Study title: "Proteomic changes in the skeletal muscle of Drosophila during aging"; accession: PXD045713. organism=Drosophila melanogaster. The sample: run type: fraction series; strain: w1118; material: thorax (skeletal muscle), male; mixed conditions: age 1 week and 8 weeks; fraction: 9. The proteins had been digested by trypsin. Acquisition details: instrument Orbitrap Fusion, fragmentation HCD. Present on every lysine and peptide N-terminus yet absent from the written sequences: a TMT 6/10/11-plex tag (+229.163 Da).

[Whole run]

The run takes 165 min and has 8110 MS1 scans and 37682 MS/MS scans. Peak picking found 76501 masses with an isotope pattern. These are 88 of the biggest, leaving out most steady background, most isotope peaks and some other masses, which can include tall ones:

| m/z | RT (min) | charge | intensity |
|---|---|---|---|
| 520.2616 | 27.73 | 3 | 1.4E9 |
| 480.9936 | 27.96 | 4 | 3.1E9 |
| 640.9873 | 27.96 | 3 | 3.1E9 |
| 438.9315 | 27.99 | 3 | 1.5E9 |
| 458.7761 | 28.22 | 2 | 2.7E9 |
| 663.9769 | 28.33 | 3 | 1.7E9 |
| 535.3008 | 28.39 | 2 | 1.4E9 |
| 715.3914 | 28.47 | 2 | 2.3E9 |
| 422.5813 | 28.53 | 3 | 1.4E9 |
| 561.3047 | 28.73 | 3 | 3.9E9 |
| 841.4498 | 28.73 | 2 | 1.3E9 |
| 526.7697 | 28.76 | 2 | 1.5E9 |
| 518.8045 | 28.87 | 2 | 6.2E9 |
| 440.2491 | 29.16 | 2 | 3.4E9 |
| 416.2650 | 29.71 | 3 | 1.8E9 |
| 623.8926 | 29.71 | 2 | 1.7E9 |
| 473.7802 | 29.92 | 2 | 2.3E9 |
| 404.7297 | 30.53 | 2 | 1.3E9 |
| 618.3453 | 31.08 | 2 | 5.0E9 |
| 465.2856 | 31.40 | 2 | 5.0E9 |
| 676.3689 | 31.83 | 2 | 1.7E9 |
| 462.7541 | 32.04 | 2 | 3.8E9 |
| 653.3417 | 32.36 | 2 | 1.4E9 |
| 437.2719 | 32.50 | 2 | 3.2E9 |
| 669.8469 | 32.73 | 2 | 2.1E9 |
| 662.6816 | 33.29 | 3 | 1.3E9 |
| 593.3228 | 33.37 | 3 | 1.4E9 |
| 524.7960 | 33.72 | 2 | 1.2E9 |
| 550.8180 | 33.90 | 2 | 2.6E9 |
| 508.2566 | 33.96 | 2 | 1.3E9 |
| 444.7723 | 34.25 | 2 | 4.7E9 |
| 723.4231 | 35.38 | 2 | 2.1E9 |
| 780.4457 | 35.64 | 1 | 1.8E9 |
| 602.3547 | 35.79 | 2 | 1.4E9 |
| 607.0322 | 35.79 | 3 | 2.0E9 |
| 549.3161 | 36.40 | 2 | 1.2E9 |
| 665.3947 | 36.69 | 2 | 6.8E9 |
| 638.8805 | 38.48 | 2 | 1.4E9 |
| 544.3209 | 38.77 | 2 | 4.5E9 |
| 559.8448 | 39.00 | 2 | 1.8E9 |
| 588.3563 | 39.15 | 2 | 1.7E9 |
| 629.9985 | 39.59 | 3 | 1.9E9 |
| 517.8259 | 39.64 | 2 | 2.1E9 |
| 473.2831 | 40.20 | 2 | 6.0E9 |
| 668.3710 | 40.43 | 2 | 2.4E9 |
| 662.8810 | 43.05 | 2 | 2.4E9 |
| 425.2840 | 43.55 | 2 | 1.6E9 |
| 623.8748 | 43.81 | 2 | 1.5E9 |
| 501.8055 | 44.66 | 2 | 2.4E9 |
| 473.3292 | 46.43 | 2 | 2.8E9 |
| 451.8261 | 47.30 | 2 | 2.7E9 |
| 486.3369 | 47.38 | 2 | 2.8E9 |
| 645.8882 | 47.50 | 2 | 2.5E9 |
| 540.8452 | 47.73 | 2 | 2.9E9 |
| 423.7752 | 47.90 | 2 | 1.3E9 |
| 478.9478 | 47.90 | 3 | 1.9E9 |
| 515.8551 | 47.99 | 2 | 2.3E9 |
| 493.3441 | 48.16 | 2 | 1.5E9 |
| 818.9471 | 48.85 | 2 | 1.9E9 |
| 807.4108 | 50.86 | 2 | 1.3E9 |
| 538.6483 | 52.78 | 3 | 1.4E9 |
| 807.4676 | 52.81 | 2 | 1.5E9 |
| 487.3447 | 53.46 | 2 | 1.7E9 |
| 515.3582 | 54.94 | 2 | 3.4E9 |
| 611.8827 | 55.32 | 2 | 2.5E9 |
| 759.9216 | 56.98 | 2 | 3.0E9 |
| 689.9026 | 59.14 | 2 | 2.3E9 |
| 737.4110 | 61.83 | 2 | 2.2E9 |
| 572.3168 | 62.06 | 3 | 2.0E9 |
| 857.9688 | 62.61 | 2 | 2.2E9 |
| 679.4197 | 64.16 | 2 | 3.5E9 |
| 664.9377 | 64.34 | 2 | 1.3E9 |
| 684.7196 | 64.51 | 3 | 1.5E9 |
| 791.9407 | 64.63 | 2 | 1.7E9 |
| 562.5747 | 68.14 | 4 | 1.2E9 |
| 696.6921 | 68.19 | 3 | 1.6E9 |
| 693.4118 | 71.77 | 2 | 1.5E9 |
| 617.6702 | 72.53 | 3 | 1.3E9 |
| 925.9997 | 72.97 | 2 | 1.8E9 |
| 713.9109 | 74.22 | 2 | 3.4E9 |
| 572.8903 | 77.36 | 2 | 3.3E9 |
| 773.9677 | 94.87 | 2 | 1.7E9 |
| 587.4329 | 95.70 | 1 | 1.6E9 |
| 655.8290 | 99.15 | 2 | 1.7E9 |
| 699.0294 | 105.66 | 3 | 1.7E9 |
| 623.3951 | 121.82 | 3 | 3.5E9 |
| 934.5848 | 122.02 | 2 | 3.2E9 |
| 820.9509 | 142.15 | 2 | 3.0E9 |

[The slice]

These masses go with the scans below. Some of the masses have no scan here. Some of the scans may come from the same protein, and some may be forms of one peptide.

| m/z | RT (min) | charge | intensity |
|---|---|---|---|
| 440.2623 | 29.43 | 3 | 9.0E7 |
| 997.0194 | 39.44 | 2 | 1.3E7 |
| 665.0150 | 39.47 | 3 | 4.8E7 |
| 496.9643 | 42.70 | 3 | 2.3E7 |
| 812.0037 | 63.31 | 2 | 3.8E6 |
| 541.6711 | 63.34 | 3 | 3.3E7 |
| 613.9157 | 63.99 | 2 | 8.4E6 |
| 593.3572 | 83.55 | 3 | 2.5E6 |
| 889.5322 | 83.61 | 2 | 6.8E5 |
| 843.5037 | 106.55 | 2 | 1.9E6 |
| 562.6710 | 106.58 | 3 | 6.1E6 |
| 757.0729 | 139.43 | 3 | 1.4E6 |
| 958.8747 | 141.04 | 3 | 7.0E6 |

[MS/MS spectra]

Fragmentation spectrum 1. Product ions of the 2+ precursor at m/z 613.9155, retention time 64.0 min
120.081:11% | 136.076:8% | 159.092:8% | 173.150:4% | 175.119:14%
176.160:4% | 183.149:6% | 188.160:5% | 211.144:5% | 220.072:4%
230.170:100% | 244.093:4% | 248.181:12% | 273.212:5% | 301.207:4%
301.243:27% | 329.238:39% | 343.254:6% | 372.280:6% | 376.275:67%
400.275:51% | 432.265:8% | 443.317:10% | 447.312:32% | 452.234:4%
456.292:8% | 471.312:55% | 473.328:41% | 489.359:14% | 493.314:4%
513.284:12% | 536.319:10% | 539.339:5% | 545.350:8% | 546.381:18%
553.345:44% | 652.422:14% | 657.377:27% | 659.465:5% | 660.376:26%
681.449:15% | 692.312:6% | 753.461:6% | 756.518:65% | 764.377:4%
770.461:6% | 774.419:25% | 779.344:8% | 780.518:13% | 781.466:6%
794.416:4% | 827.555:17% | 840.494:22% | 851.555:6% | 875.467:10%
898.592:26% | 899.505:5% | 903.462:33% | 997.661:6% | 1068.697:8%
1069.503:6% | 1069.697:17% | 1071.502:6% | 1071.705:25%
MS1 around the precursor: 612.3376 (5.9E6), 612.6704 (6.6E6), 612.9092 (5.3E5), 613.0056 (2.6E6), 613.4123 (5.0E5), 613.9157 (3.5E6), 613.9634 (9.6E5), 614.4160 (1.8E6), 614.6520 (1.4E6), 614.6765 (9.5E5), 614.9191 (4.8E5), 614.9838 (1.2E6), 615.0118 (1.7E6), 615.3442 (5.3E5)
What each peak is: 183.15 int PL-CO; 211.14 int PL; 230.17 tag ion; 301.24 a1+; 329.24 b1+; 372.28 a2+; 376.28 y1+; 400.28 b2+; 443.32 a3+; 447.31 y2+; 471.31 b3+; 546.38 y3+; 659.47 y4+; 681.45 b5+; 756.52 y5+; 780.52 b6+; 827.56 y6+; 851.56 b7+; 898.59 y7+
Possible sequences:
  VAAPLVAK (0.99)
From: Cuticular protein 64Aa (Cpr64Aa, Q9VZG2)

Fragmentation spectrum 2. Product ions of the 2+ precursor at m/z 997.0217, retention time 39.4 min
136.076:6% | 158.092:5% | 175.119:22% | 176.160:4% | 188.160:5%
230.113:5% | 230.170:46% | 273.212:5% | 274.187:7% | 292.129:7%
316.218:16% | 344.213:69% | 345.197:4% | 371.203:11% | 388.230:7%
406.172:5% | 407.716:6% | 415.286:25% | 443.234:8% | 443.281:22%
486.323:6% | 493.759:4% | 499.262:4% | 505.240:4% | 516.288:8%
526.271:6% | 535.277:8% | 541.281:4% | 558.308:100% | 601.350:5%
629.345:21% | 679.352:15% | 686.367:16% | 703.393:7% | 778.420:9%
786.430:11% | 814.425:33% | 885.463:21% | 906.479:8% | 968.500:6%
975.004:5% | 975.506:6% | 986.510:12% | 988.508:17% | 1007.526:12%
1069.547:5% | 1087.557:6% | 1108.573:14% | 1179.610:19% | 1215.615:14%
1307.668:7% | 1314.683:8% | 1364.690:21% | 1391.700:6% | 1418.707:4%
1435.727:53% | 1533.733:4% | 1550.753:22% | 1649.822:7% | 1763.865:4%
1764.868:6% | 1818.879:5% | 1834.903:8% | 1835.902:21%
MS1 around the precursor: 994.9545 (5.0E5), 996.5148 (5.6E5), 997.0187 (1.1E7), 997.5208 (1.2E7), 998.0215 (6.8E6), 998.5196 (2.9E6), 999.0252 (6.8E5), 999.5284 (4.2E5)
What each peak is: 136.08 immonium Y; 158.09 y1-NH3+; 175.12 y1+; 230.11 int TQ; 230.17 tag ion; 274.19 y2+; 292.13 int YQ; 316.22 a1+; 344.21 b1+; 371.20 y3-NH3+; 388.23 y3+; 406.17 int YQN; 415.29 a2+; 443.28 b2+; 499.26 y4-NH3+; 505.24 int VYQN; 516.29 y4+; 541.28 b3-NH3+; 558.31 b3+; 601.35 a4+; 629.35 b4+; 679.35 y5+; 686.37 b5+; 778.42 y6+; 786.43 a6+; 814.43 b6+; 885.46 b7+; 906.48 y7+; 968.50 b8-H2O+; 986.51 b8+; 988.51 precursor-NH3++; 1007.53 y8+; 1069.55 b9-H2O+; 1087.56 b9+; 1108.57 y9+; 1179.61 y10+; 1215.62 b10+; 1307.67 y11+; 1314.68 b11+; 1364.69 y12+; 1418.71 y13-NH3+; 1435.73 y13+; 1533.73 y14-NH3+; 1550.75 y14+; 1649.82 y15+
Possible sequences:
  NVDAGQATTQVYQNVR (0.99)
From: GH12395p (CG17837, Q95SN8)

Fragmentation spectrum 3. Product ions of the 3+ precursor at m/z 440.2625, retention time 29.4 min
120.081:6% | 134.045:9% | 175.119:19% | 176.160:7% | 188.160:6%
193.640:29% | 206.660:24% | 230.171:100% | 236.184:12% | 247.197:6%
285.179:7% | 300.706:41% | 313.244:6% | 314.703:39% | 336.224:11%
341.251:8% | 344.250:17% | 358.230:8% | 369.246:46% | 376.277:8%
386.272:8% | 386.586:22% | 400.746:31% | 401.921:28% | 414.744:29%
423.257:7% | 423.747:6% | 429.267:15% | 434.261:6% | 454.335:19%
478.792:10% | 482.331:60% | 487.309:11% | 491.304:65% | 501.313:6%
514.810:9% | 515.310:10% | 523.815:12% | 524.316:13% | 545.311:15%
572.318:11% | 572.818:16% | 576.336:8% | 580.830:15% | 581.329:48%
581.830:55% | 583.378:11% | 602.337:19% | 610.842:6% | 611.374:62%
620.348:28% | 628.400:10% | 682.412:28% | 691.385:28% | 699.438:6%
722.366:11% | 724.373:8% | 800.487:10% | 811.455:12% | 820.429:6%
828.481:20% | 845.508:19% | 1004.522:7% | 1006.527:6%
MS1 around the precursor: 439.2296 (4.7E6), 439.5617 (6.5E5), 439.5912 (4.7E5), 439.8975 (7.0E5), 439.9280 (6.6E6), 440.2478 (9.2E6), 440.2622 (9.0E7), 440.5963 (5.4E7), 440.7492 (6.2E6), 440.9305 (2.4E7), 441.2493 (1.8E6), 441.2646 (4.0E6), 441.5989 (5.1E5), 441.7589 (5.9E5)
What each peak is: 193.64 b1++; 230.17 tag ion; 314.70 b3++; 376.28 y1+; 386.27 b1+; 414.74 b5++; 434.26 precursor-H2O+++; 482.33 b2-NH3+; 491.30 y2+; 602.34 y3-H2O+; 611.37 b3-NH3+; 620.35 y3+; 628.40 b3+; 682.41 b4-NH3+; 691.39 y4+; 699.44 b4+; 800.49 a5+; 811.46 b5-NH3+; 820.43 y5+; 828.48 b5+
Possible sequences:
  RLEAEDK (0.70)

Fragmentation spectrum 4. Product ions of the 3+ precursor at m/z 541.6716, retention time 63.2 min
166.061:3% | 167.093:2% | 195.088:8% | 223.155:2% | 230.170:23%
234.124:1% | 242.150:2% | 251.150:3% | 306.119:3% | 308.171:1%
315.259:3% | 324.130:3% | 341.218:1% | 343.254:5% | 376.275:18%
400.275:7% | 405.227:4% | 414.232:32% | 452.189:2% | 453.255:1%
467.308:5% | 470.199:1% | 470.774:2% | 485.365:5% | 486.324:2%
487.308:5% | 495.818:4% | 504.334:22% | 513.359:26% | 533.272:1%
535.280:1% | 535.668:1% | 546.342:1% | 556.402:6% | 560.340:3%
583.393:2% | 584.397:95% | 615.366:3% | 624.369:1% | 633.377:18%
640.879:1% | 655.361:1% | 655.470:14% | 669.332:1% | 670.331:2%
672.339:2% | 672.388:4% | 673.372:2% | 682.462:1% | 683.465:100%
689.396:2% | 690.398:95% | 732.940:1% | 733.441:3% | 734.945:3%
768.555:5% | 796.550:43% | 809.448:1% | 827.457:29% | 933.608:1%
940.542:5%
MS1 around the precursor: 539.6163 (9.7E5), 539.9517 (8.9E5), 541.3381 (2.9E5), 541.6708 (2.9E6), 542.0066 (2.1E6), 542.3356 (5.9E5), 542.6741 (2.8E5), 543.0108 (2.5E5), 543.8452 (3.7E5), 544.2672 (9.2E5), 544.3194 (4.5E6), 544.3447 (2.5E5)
What each peak is: 167.09 int HG-CO; 195.09 int HG; 223.16 int IH-CO; 230.17 tag ion; 242.15 int GLA; 251.15 int IH; 306.12 int HGE-H2O; 308.17 int IHG; 315.26 a1+; 324.13 int HGE; 341.22 int GLAV; 343.25 b1+; 376.28 y1+; 400.28 b2+; 405.23 y5-H2O++; 414.23 y5++; 452.19 int HGEQ; 467.31 b7++; 470.77 y6++; 485.37 a3+; 486.32 y2-H2O+; 487.31 y2-NH3+; 495.82 b8++; 504.33 y2+; 513.36 b3+; 535.67 precursor-H2O+++; 556.40 a4+; 560.34 b9++; 584.40 b4+; 615.37 y3-H2O+; 624.37 b10++; 633.38 y3+; 640.88 y10++; 655.47 a5+; 672.39 y4-H2O+; 673.37 y4-NH3+; 683.47 b5+; 690.40 y4+; 768.56 a6+; 796.55 b6+; 809.45 y5-H2O+; 827.46 y5+; 933.61 b7+; 940.54 y6+
Possible sequences:
  LGLAVIHGEQK (0.99)
From: GH23275p (Dmel\CG2246, Q9VA53)

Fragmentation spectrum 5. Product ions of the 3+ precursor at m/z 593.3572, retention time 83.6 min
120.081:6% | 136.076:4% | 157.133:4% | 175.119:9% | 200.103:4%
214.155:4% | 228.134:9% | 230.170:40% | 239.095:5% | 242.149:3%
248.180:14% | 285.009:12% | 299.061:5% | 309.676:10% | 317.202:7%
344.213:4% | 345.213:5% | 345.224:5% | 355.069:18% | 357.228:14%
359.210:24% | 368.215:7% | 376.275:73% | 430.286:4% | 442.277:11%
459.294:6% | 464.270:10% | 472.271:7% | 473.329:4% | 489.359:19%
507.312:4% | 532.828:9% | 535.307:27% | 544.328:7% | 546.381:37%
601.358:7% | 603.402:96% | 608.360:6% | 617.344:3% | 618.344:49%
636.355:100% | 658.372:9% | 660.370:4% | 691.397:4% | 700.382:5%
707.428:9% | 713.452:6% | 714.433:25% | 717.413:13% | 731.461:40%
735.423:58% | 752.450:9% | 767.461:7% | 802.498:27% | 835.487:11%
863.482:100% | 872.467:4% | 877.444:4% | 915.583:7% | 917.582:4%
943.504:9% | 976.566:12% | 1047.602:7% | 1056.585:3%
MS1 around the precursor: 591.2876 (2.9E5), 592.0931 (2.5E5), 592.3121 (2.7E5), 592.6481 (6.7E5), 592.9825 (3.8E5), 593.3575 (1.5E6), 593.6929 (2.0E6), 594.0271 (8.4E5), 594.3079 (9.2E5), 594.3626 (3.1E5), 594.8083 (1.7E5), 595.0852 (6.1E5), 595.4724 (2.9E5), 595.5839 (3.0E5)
What each peak is: 120.08 immonium F; 200.10 int AQ; 214.16 int QL-CO; 228.13 int VQ; 230.17 tag ion; 242.15 int QL; 317.20 b1+; 376.28 y1+; 464.27 b2+; 489.36 y2+; 507.31 a3+; 535.31 b3+; 546.38 y3+; 603.40 y4+; 608.36 a4+; 618.34 b4-H2O+; 636.36 b4+; 707.43 a5+; 714.43 y5-NH3+; 717.41 b5-H2O+; 731.46 y5+; 735.42 b5+; 802.50 y6+; 835.49 a6+; 863.48 b6+; 915.58 y7+; 976.57 b7+; 1047.60 b8+
Possible sequences:
  SFATVQLAQGGLK (0.99)
From: Autophagy-related 18b, isoform A (Atg18b, Q9VIE1)
Looks chimeric with: SINNLETDLSDGLR/3 at m/z 592.65, with 175.12 y1+; 345.22 y3+; 430.29 b2+; 544.33 b3+; 658.37 b4+; 660.37 y6+

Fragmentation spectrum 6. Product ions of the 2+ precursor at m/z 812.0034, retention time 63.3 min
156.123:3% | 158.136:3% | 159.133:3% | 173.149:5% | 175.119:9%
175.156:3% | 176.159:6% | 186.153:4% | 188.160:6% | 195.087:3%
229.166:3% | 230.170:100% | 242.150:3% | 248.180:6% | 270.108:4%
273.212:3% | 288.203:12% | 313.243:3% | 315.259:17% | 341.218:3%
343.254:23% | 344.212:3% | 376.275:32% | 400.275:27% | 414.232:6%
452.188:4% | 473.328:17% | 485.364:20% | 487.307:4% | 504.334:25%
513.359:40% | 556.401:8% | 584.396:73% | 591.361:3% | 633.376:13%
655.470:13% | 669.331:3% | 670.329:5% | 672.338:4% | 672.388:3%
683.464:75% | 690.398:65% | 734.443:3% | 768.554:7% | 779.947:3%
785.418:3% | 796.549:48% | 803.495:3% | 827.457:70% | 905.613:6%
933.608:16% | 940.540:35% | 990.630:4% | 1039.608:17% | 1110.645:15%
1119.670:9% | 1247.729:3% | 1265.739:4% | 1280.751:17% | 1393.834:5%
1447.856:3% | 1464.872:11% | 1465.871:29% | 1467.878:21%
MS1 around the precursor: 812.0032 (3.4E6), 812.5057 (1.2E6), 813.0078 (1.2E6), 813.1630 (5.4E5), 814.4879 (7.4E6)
Same neutral mass as scan 4, in a different charge state and at about the same time. The peaks in common include scan 4's b7+, y1+, y2+, y3+, y4+, y5+, y5++ and y6+.
What each peak is: 195.09 int HG; 230.17 tag ion; 242.15 int GLA; 315.26 a1+; 341.22 int GLAV; 343.25 b1+; 376.28 y1+; 400.28 b2+; 414.23 y5++; 452.19 int HGEQ; 485.36 a3+; 487.31 y2-NH3+; 504.33 y2+; 513.36 b3+; 556.40 a4+; 584.40 b4+; 633.38 y3+; 655.47 a5+; 672.39 y4-H2O+; 683.46 b5+; 690.40 y4+; 768.55 a6+; 796.55 b6+; 803.50 precursor-NH3++; 827.46 y5+; 905.61 a7+; 933.61 b7+; 940.54 y6+; 990.63 b8+; 1039.61 y7+; 1110.65 y8+; 1119.67 b9+; 1247.73 b10+; 1280.75 y10+
Possible sequences:
  LGLAVIHGEQK (0.99)
From: GH23275p (Dmel\CG2246, Q9VA53)

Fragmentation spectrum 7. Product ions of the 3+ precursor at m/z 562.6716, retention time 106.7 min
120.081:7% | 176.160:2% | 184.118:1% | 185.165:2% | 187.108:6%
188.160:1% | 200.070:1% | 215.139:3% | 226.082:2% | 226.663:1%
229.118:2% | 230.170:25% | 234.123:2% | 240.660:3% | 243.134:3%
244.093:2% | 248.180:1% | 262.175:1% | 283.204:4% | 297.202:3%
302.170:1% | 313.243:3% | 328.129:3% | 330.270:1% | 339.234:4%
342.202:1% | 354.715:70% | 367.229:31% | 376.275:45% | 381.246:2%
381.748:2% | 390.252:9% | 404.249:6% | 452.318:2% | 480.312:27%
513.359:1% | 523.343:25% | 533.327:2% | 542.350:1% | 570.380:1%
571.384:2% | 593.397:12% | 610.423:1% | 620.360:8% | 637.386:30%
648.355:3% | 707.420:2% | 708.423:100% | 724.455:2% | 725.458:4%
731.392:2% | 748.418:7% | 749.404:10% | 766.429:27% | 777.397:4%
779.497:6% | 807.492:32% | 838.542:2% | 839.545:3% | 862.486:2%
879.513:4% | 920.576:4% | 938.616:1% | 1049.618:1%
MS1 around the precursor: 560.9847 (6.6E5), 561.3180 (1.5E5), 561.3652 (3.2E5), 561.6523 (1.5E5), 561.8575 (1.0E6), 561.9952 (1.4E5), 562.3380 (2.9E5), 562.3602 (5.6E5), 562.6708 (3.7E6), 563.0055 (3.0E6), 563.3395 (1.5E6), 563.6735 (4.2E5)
What each peak is: 120.08 immonium F; 184.12 b1++; 215.14 int IE-CO; 226.08 int EN-H2O; 229.12 int LD; 230.17 tag ion; 240.66 b2++; 243.13 int IE; 244.09 int EN; 262.18 y2++; 297.20 b3++; 339.23 a1+; 342.20 int LLD; 354.72 b4++; 367.23 b1+; 376.28 y1+; 404.25 b5++; 452.32 a2+; 480.31 b2+; 523.34 y2+; 593.40 b3+; 620.36 y3-NH3+; 637.39 y3+; 708.42 b4+; 748.42 y4-H2O+; 749.40 y4-NH3+; 766.43 y4+; 779.50 a5+; 807.49 b5+; 862.49 y5-NH3+; 879.51 y5+; 920.58 b6+; 1049.62 b7+
Possible sequences:
  HLLDVIENFK (0.99)
From: Protein HBS1 (HBS1, Q9W074)

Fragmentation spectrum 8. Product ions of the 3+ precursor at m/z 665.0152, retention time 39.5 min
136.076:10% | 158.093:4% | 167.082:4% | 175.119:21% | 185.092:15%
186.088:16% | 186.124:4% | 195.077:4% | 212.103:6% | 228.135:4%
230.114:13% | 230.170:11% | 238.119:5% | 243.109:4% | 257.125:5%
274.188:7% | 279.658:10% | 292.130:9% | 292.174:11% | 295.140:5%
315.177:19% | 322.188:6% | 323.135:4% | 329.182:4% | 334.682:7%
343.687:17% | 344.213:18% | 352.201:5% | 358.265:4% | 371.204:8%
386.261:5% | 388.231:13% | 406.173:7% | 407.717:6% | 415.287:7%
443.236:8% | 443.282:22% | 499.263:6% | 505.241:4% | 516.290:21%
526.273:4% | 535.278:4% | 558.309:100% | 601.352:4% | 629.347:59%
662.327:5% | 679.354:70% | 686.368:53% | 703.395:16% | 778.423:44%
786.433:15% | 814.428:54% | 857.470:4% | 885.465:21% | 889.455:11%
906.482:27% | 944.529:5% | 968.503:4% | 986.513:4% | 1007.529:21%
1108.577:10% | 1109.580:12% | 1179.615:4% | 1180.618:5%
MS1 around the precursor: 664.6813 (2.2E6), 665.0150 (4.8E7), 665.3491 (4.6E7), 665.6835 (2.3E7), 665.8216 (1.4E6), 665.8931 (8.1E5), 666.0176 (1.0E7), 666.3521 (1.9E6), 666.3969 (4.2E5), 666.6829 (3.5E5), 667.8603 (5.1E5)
Same neutral mass as scan 2, in a different charge state and at about the same time. The peaks in common include scan 2's y3+, y4+, y5+, y6+, y7+, y8+, y9+ and y10+.
What each peak is: 136.08 immonium Y; 158.09 y1-NH3+; 175.12 y1+; 186.09 int GQ; 212.10 int TQ-H2O; 228.14 int QV; 230.11 int TQ; 230.17 tag ion; 243.11 int QN; 257.13 int AGQ; 274.19 y2+; 292.13 int YQ; 329.18 int TQV; 344.21 b1+; 371.20 y3-NH3+; 388.23 y3+; 406.17 int YQN; 415.29 a2+; 443.28 b2+; 499.26 y4-NH3+; 505.24 int VYQN; 516.29 y4+; 558.31 b3+; 601.35 a4+; 629.35 b4+; 662.33 y5-NH3+; 679.35 y5+; 686.37 b5+; 778.42 y6+; 786.43 a6+; 814.43 b6+; 857.47 a7+; 885.47 b7+; 889.46 y7-NH3+; 906.48 y7+; 968.50 b8-H2O+; 986.51 b8+; 1007.53 y8+; 1108.58 y9+; 1109.58 y9+ 13C; 1179.62 y10+; 1180.62 y10+ 13C
Possible sequences:
  NVDAGQATTQVYQNVR (0.99)
From: GH12395p (CG17837, Q95SN8)

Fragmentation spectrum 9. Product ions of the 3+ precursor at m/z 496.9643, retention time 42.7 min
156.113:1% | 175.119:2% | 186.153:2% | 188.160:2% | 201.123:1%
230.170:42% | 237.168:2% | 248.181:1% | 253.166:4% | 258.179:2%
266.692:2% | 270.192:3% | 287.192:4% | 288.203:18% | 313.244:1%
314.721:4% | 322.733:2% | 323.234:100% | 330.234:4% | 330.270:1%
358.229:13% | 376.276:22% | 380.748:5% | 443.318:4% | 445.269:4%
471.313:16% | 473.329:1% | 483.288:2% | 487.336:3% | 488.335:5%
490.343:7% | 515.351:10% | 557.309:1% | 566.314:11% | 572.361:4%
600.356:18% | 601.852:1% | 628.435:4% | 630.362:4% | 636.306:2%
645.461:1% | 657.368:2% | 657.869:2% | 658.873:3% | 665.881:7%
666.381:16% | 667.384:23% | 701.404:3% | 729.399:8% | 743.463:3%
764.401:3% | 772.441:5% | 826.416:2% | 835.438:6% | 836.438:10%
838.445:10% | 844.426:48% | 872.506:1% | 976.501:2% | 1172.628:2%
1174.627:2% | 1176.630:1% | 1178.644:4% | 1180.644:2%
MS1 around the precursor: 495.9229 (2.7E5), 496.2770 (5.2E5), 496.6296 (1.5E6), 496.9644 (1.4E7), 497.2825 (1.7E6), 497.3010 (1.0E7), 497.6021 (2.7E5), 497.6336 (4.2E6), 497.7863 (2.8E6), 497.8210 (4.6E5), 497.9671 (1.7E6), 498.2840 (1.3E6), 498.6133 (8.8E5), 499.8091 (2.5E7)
What each peak is: 230.17 tag ion; 258.18 y2-NH3++; 266.69 y2++; 270.19 int LR; 287.19 b1+; 314.72 y3-NH3++; 323.23 y3++; 330.23 a2+; 358.23 b2+; 376.28 y1+; 380.75 y4++; 443.32 a3+; 445.27 y5++; 471.31 b3+; 515.35 y2-NH3+; 557.31 b8++; 572.36 a4+; 600.36 b4+; 601.85 y8++; 628.44 y3-NH3+; 645.46 y3+; 701.40 a5+; 729.40 b5+; 743.46 y4-NH3+; 826.42 b6-H2O+; 844.43 b6+; 872.51 y5-NH3+
Possible sequences:
  GALEEDLRK (0.99)
From: Uncharacterized protein, isoform D (Dmel\CG18304, M9PCE3)

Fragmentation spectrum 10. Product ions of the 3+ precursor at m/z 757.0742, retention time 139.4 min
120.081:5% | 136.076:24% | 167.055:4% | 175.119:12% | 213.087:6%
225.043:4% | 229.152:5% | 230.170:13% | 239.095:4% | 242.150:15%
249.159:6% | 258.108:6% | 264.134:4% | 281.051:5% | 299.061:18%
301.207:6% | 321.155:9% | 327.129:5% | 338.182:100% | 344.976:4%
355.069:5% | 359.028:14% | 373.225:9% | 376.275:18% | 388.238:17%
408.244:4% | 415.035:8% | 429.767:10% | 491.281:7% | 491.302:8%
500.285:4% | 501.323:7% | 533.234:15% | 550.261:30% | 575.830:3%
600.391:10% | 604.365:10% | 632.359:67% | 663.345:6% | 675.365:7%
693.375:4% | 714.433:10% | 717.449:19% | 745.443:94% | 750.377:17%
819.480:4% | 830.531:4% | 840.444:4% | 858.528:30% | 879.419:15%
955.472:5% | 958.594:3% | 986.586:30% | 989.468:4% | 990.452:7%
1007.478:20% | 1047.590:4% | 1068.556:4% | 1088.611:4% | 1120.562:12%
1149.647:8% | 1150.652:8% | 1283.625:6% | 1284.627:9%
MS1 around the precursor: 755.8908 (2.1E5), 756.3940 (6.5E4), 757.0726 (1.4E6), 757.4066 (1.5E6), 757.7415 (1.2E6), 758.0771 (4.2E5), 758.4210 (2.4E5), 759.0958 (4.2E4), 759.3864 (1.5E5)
What each peak is: 120.08 immonium F; 136.08 immonium Y; 175.12 y1+; 213.09 int PD; 230.17 tag ion; 242.15 int LQ; 258.11 int QE; 301.21 b1+; 321.16 y2-NH3+; 338.18 y2+; 388.24 b2+; 533.23 y4-NH3+; 550.26 y4+; 604.37 a4+; 632.36 b4+; 663.35 y5+; 717.45 a5+; 745.44 b5+; 750.38 y6+; 830.53 a6+; 858.53 b6+; 879.42 y7+; 958.59 a7+; 986.59 b7+; 989.47 y8-H2O+; 990.45 y8-NH3+; 1007.48 y8+; 1120.56 y9+; 1149.65 b8+; 1150.65 b8+ 13C; 1283.63 y10+; 1284.63 y10+ 13C
Possible sequences:
  ASPFLLQYIQESIPDYR (0.99)
From: GH23275p (Dmel\CG2246, Q9VA53)

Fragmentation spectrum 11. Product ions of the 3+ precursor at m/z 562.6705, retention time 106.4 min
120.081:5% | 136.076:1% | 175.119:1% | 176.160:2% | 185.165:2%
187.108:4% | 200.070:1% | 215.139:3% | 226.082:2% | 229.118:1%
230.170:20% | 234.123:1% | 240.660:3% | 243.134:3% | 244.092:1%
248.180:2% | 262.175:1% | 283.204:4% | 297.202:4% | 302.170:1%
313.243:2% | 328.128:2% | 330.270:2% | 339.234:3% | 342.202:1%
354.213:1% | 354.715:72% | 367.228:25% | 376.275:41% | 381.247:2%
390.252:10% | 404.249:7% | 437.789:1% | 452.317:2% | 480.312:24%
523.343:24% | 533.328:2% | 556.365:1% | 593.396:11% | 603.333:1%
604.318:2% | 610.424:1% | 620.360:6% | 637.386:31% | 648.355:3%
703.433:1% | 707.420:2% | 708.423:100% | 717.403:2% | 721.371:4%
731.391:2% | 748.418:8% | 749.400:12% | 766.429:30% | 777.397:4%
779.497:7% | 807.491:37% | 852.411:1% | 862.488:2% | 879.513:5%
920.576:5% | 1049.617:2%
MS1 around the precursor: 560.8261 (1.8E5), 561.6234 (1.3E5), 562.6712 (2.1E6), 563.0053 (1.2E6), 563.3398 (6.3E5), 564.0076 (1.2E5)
The same precursor as scan 7 and at about the same time. Recurring here: scan 7's b6+, b7+, y1+, y2+, y2++, y3+, y4+ and y5+.
What each peak is: 120.08 immonium F; 215.14 int IE-CO; 226.08 int EN-H2O; 229.12 int LD; 230.17 tag ion; 240.66 b2++; 243.13 int IE; 244.09 int EN; 262.18 y2++; 297.20 b3++; 339.23 a1+; 342.20 int LLD; 354.72 b4++; 367.23 b1+; 376.28 y1+; 404.25 b5++; 452.32 a2+; 480.31 b2+; 523.34 y2+; 593.40 b3+; 620.36 y3-NH3+; 637.39 y3+; 708.42 b4+; 748.42 y4-H2O+; 749.40 y4-NH3+; 766.43 y4+; 779.50 a5+; 807.49 b5+; 862.49 y5-NH3+; 879.51 y5+; 920.58 b6+; 1049.62 b7+
Possible sequences:
  HLLDVIENFK (0.99)
From: Protein HBS1 (HBS1, Q9W074)

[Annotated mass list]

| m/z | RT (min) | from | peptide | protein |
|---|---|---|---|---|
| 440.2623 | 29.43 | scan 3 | RLEAEDK (uncertain) | - |
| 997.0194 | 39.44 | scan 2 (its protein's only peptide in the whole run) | NVDAGQATTQVYQNVR | GH12395p (Q95SN8) (rests on one peptide) |
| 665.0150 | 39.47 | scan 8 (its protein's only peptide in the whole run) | NVDAGQATTQVYQNVR | GH12395p (Q95SN8) (rests on one peptide) |
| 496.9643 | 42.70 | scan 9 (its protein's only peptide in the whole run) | GALEEDLRK | Uncharacterized protein, isoform D (M9PCE3) (rests on one peptide) |
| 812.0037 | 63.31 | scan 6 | LGLAVIHGEQK | GH23275p (Q9VA53) |
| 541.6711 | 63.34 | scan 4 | LGLAVIHGEQK | GH23275p (Q9VA53) |
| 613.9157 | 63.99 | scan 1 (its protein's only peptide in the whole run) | VAAPLVAK | Cpr64Aa (rests on one peptide) |
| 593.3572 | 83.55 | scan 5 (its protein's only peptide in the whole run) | SFATVQLAQGGLK | Atg18b (rests on one peptide) |
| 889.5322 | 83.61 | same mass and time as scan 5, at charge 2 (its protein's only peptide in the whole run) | SFATVQLAQGGLK | Atg18b (rests on one peptide) |
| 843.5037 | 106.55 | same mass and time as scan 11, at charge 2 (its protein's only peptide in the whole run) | HLLDVIENFK | HBS1 (rests on one peptide) |
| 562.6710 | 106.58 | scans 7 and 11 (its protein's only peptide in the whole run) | HLLDVIENFK | HBS1 (rests on one peptide) |
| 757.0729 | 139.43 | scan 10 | ASPFLLQYIQESIPDYR | GH23275p (Q9VA53) |
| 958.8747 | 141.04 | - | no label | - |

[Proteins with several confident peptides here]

- Scans 4, 6 and 10: 2 peptides of GH23275p (Dmel\CG2246, Q9VA53). These scans cover residues 171-187 and 211-221 of its 406 residues.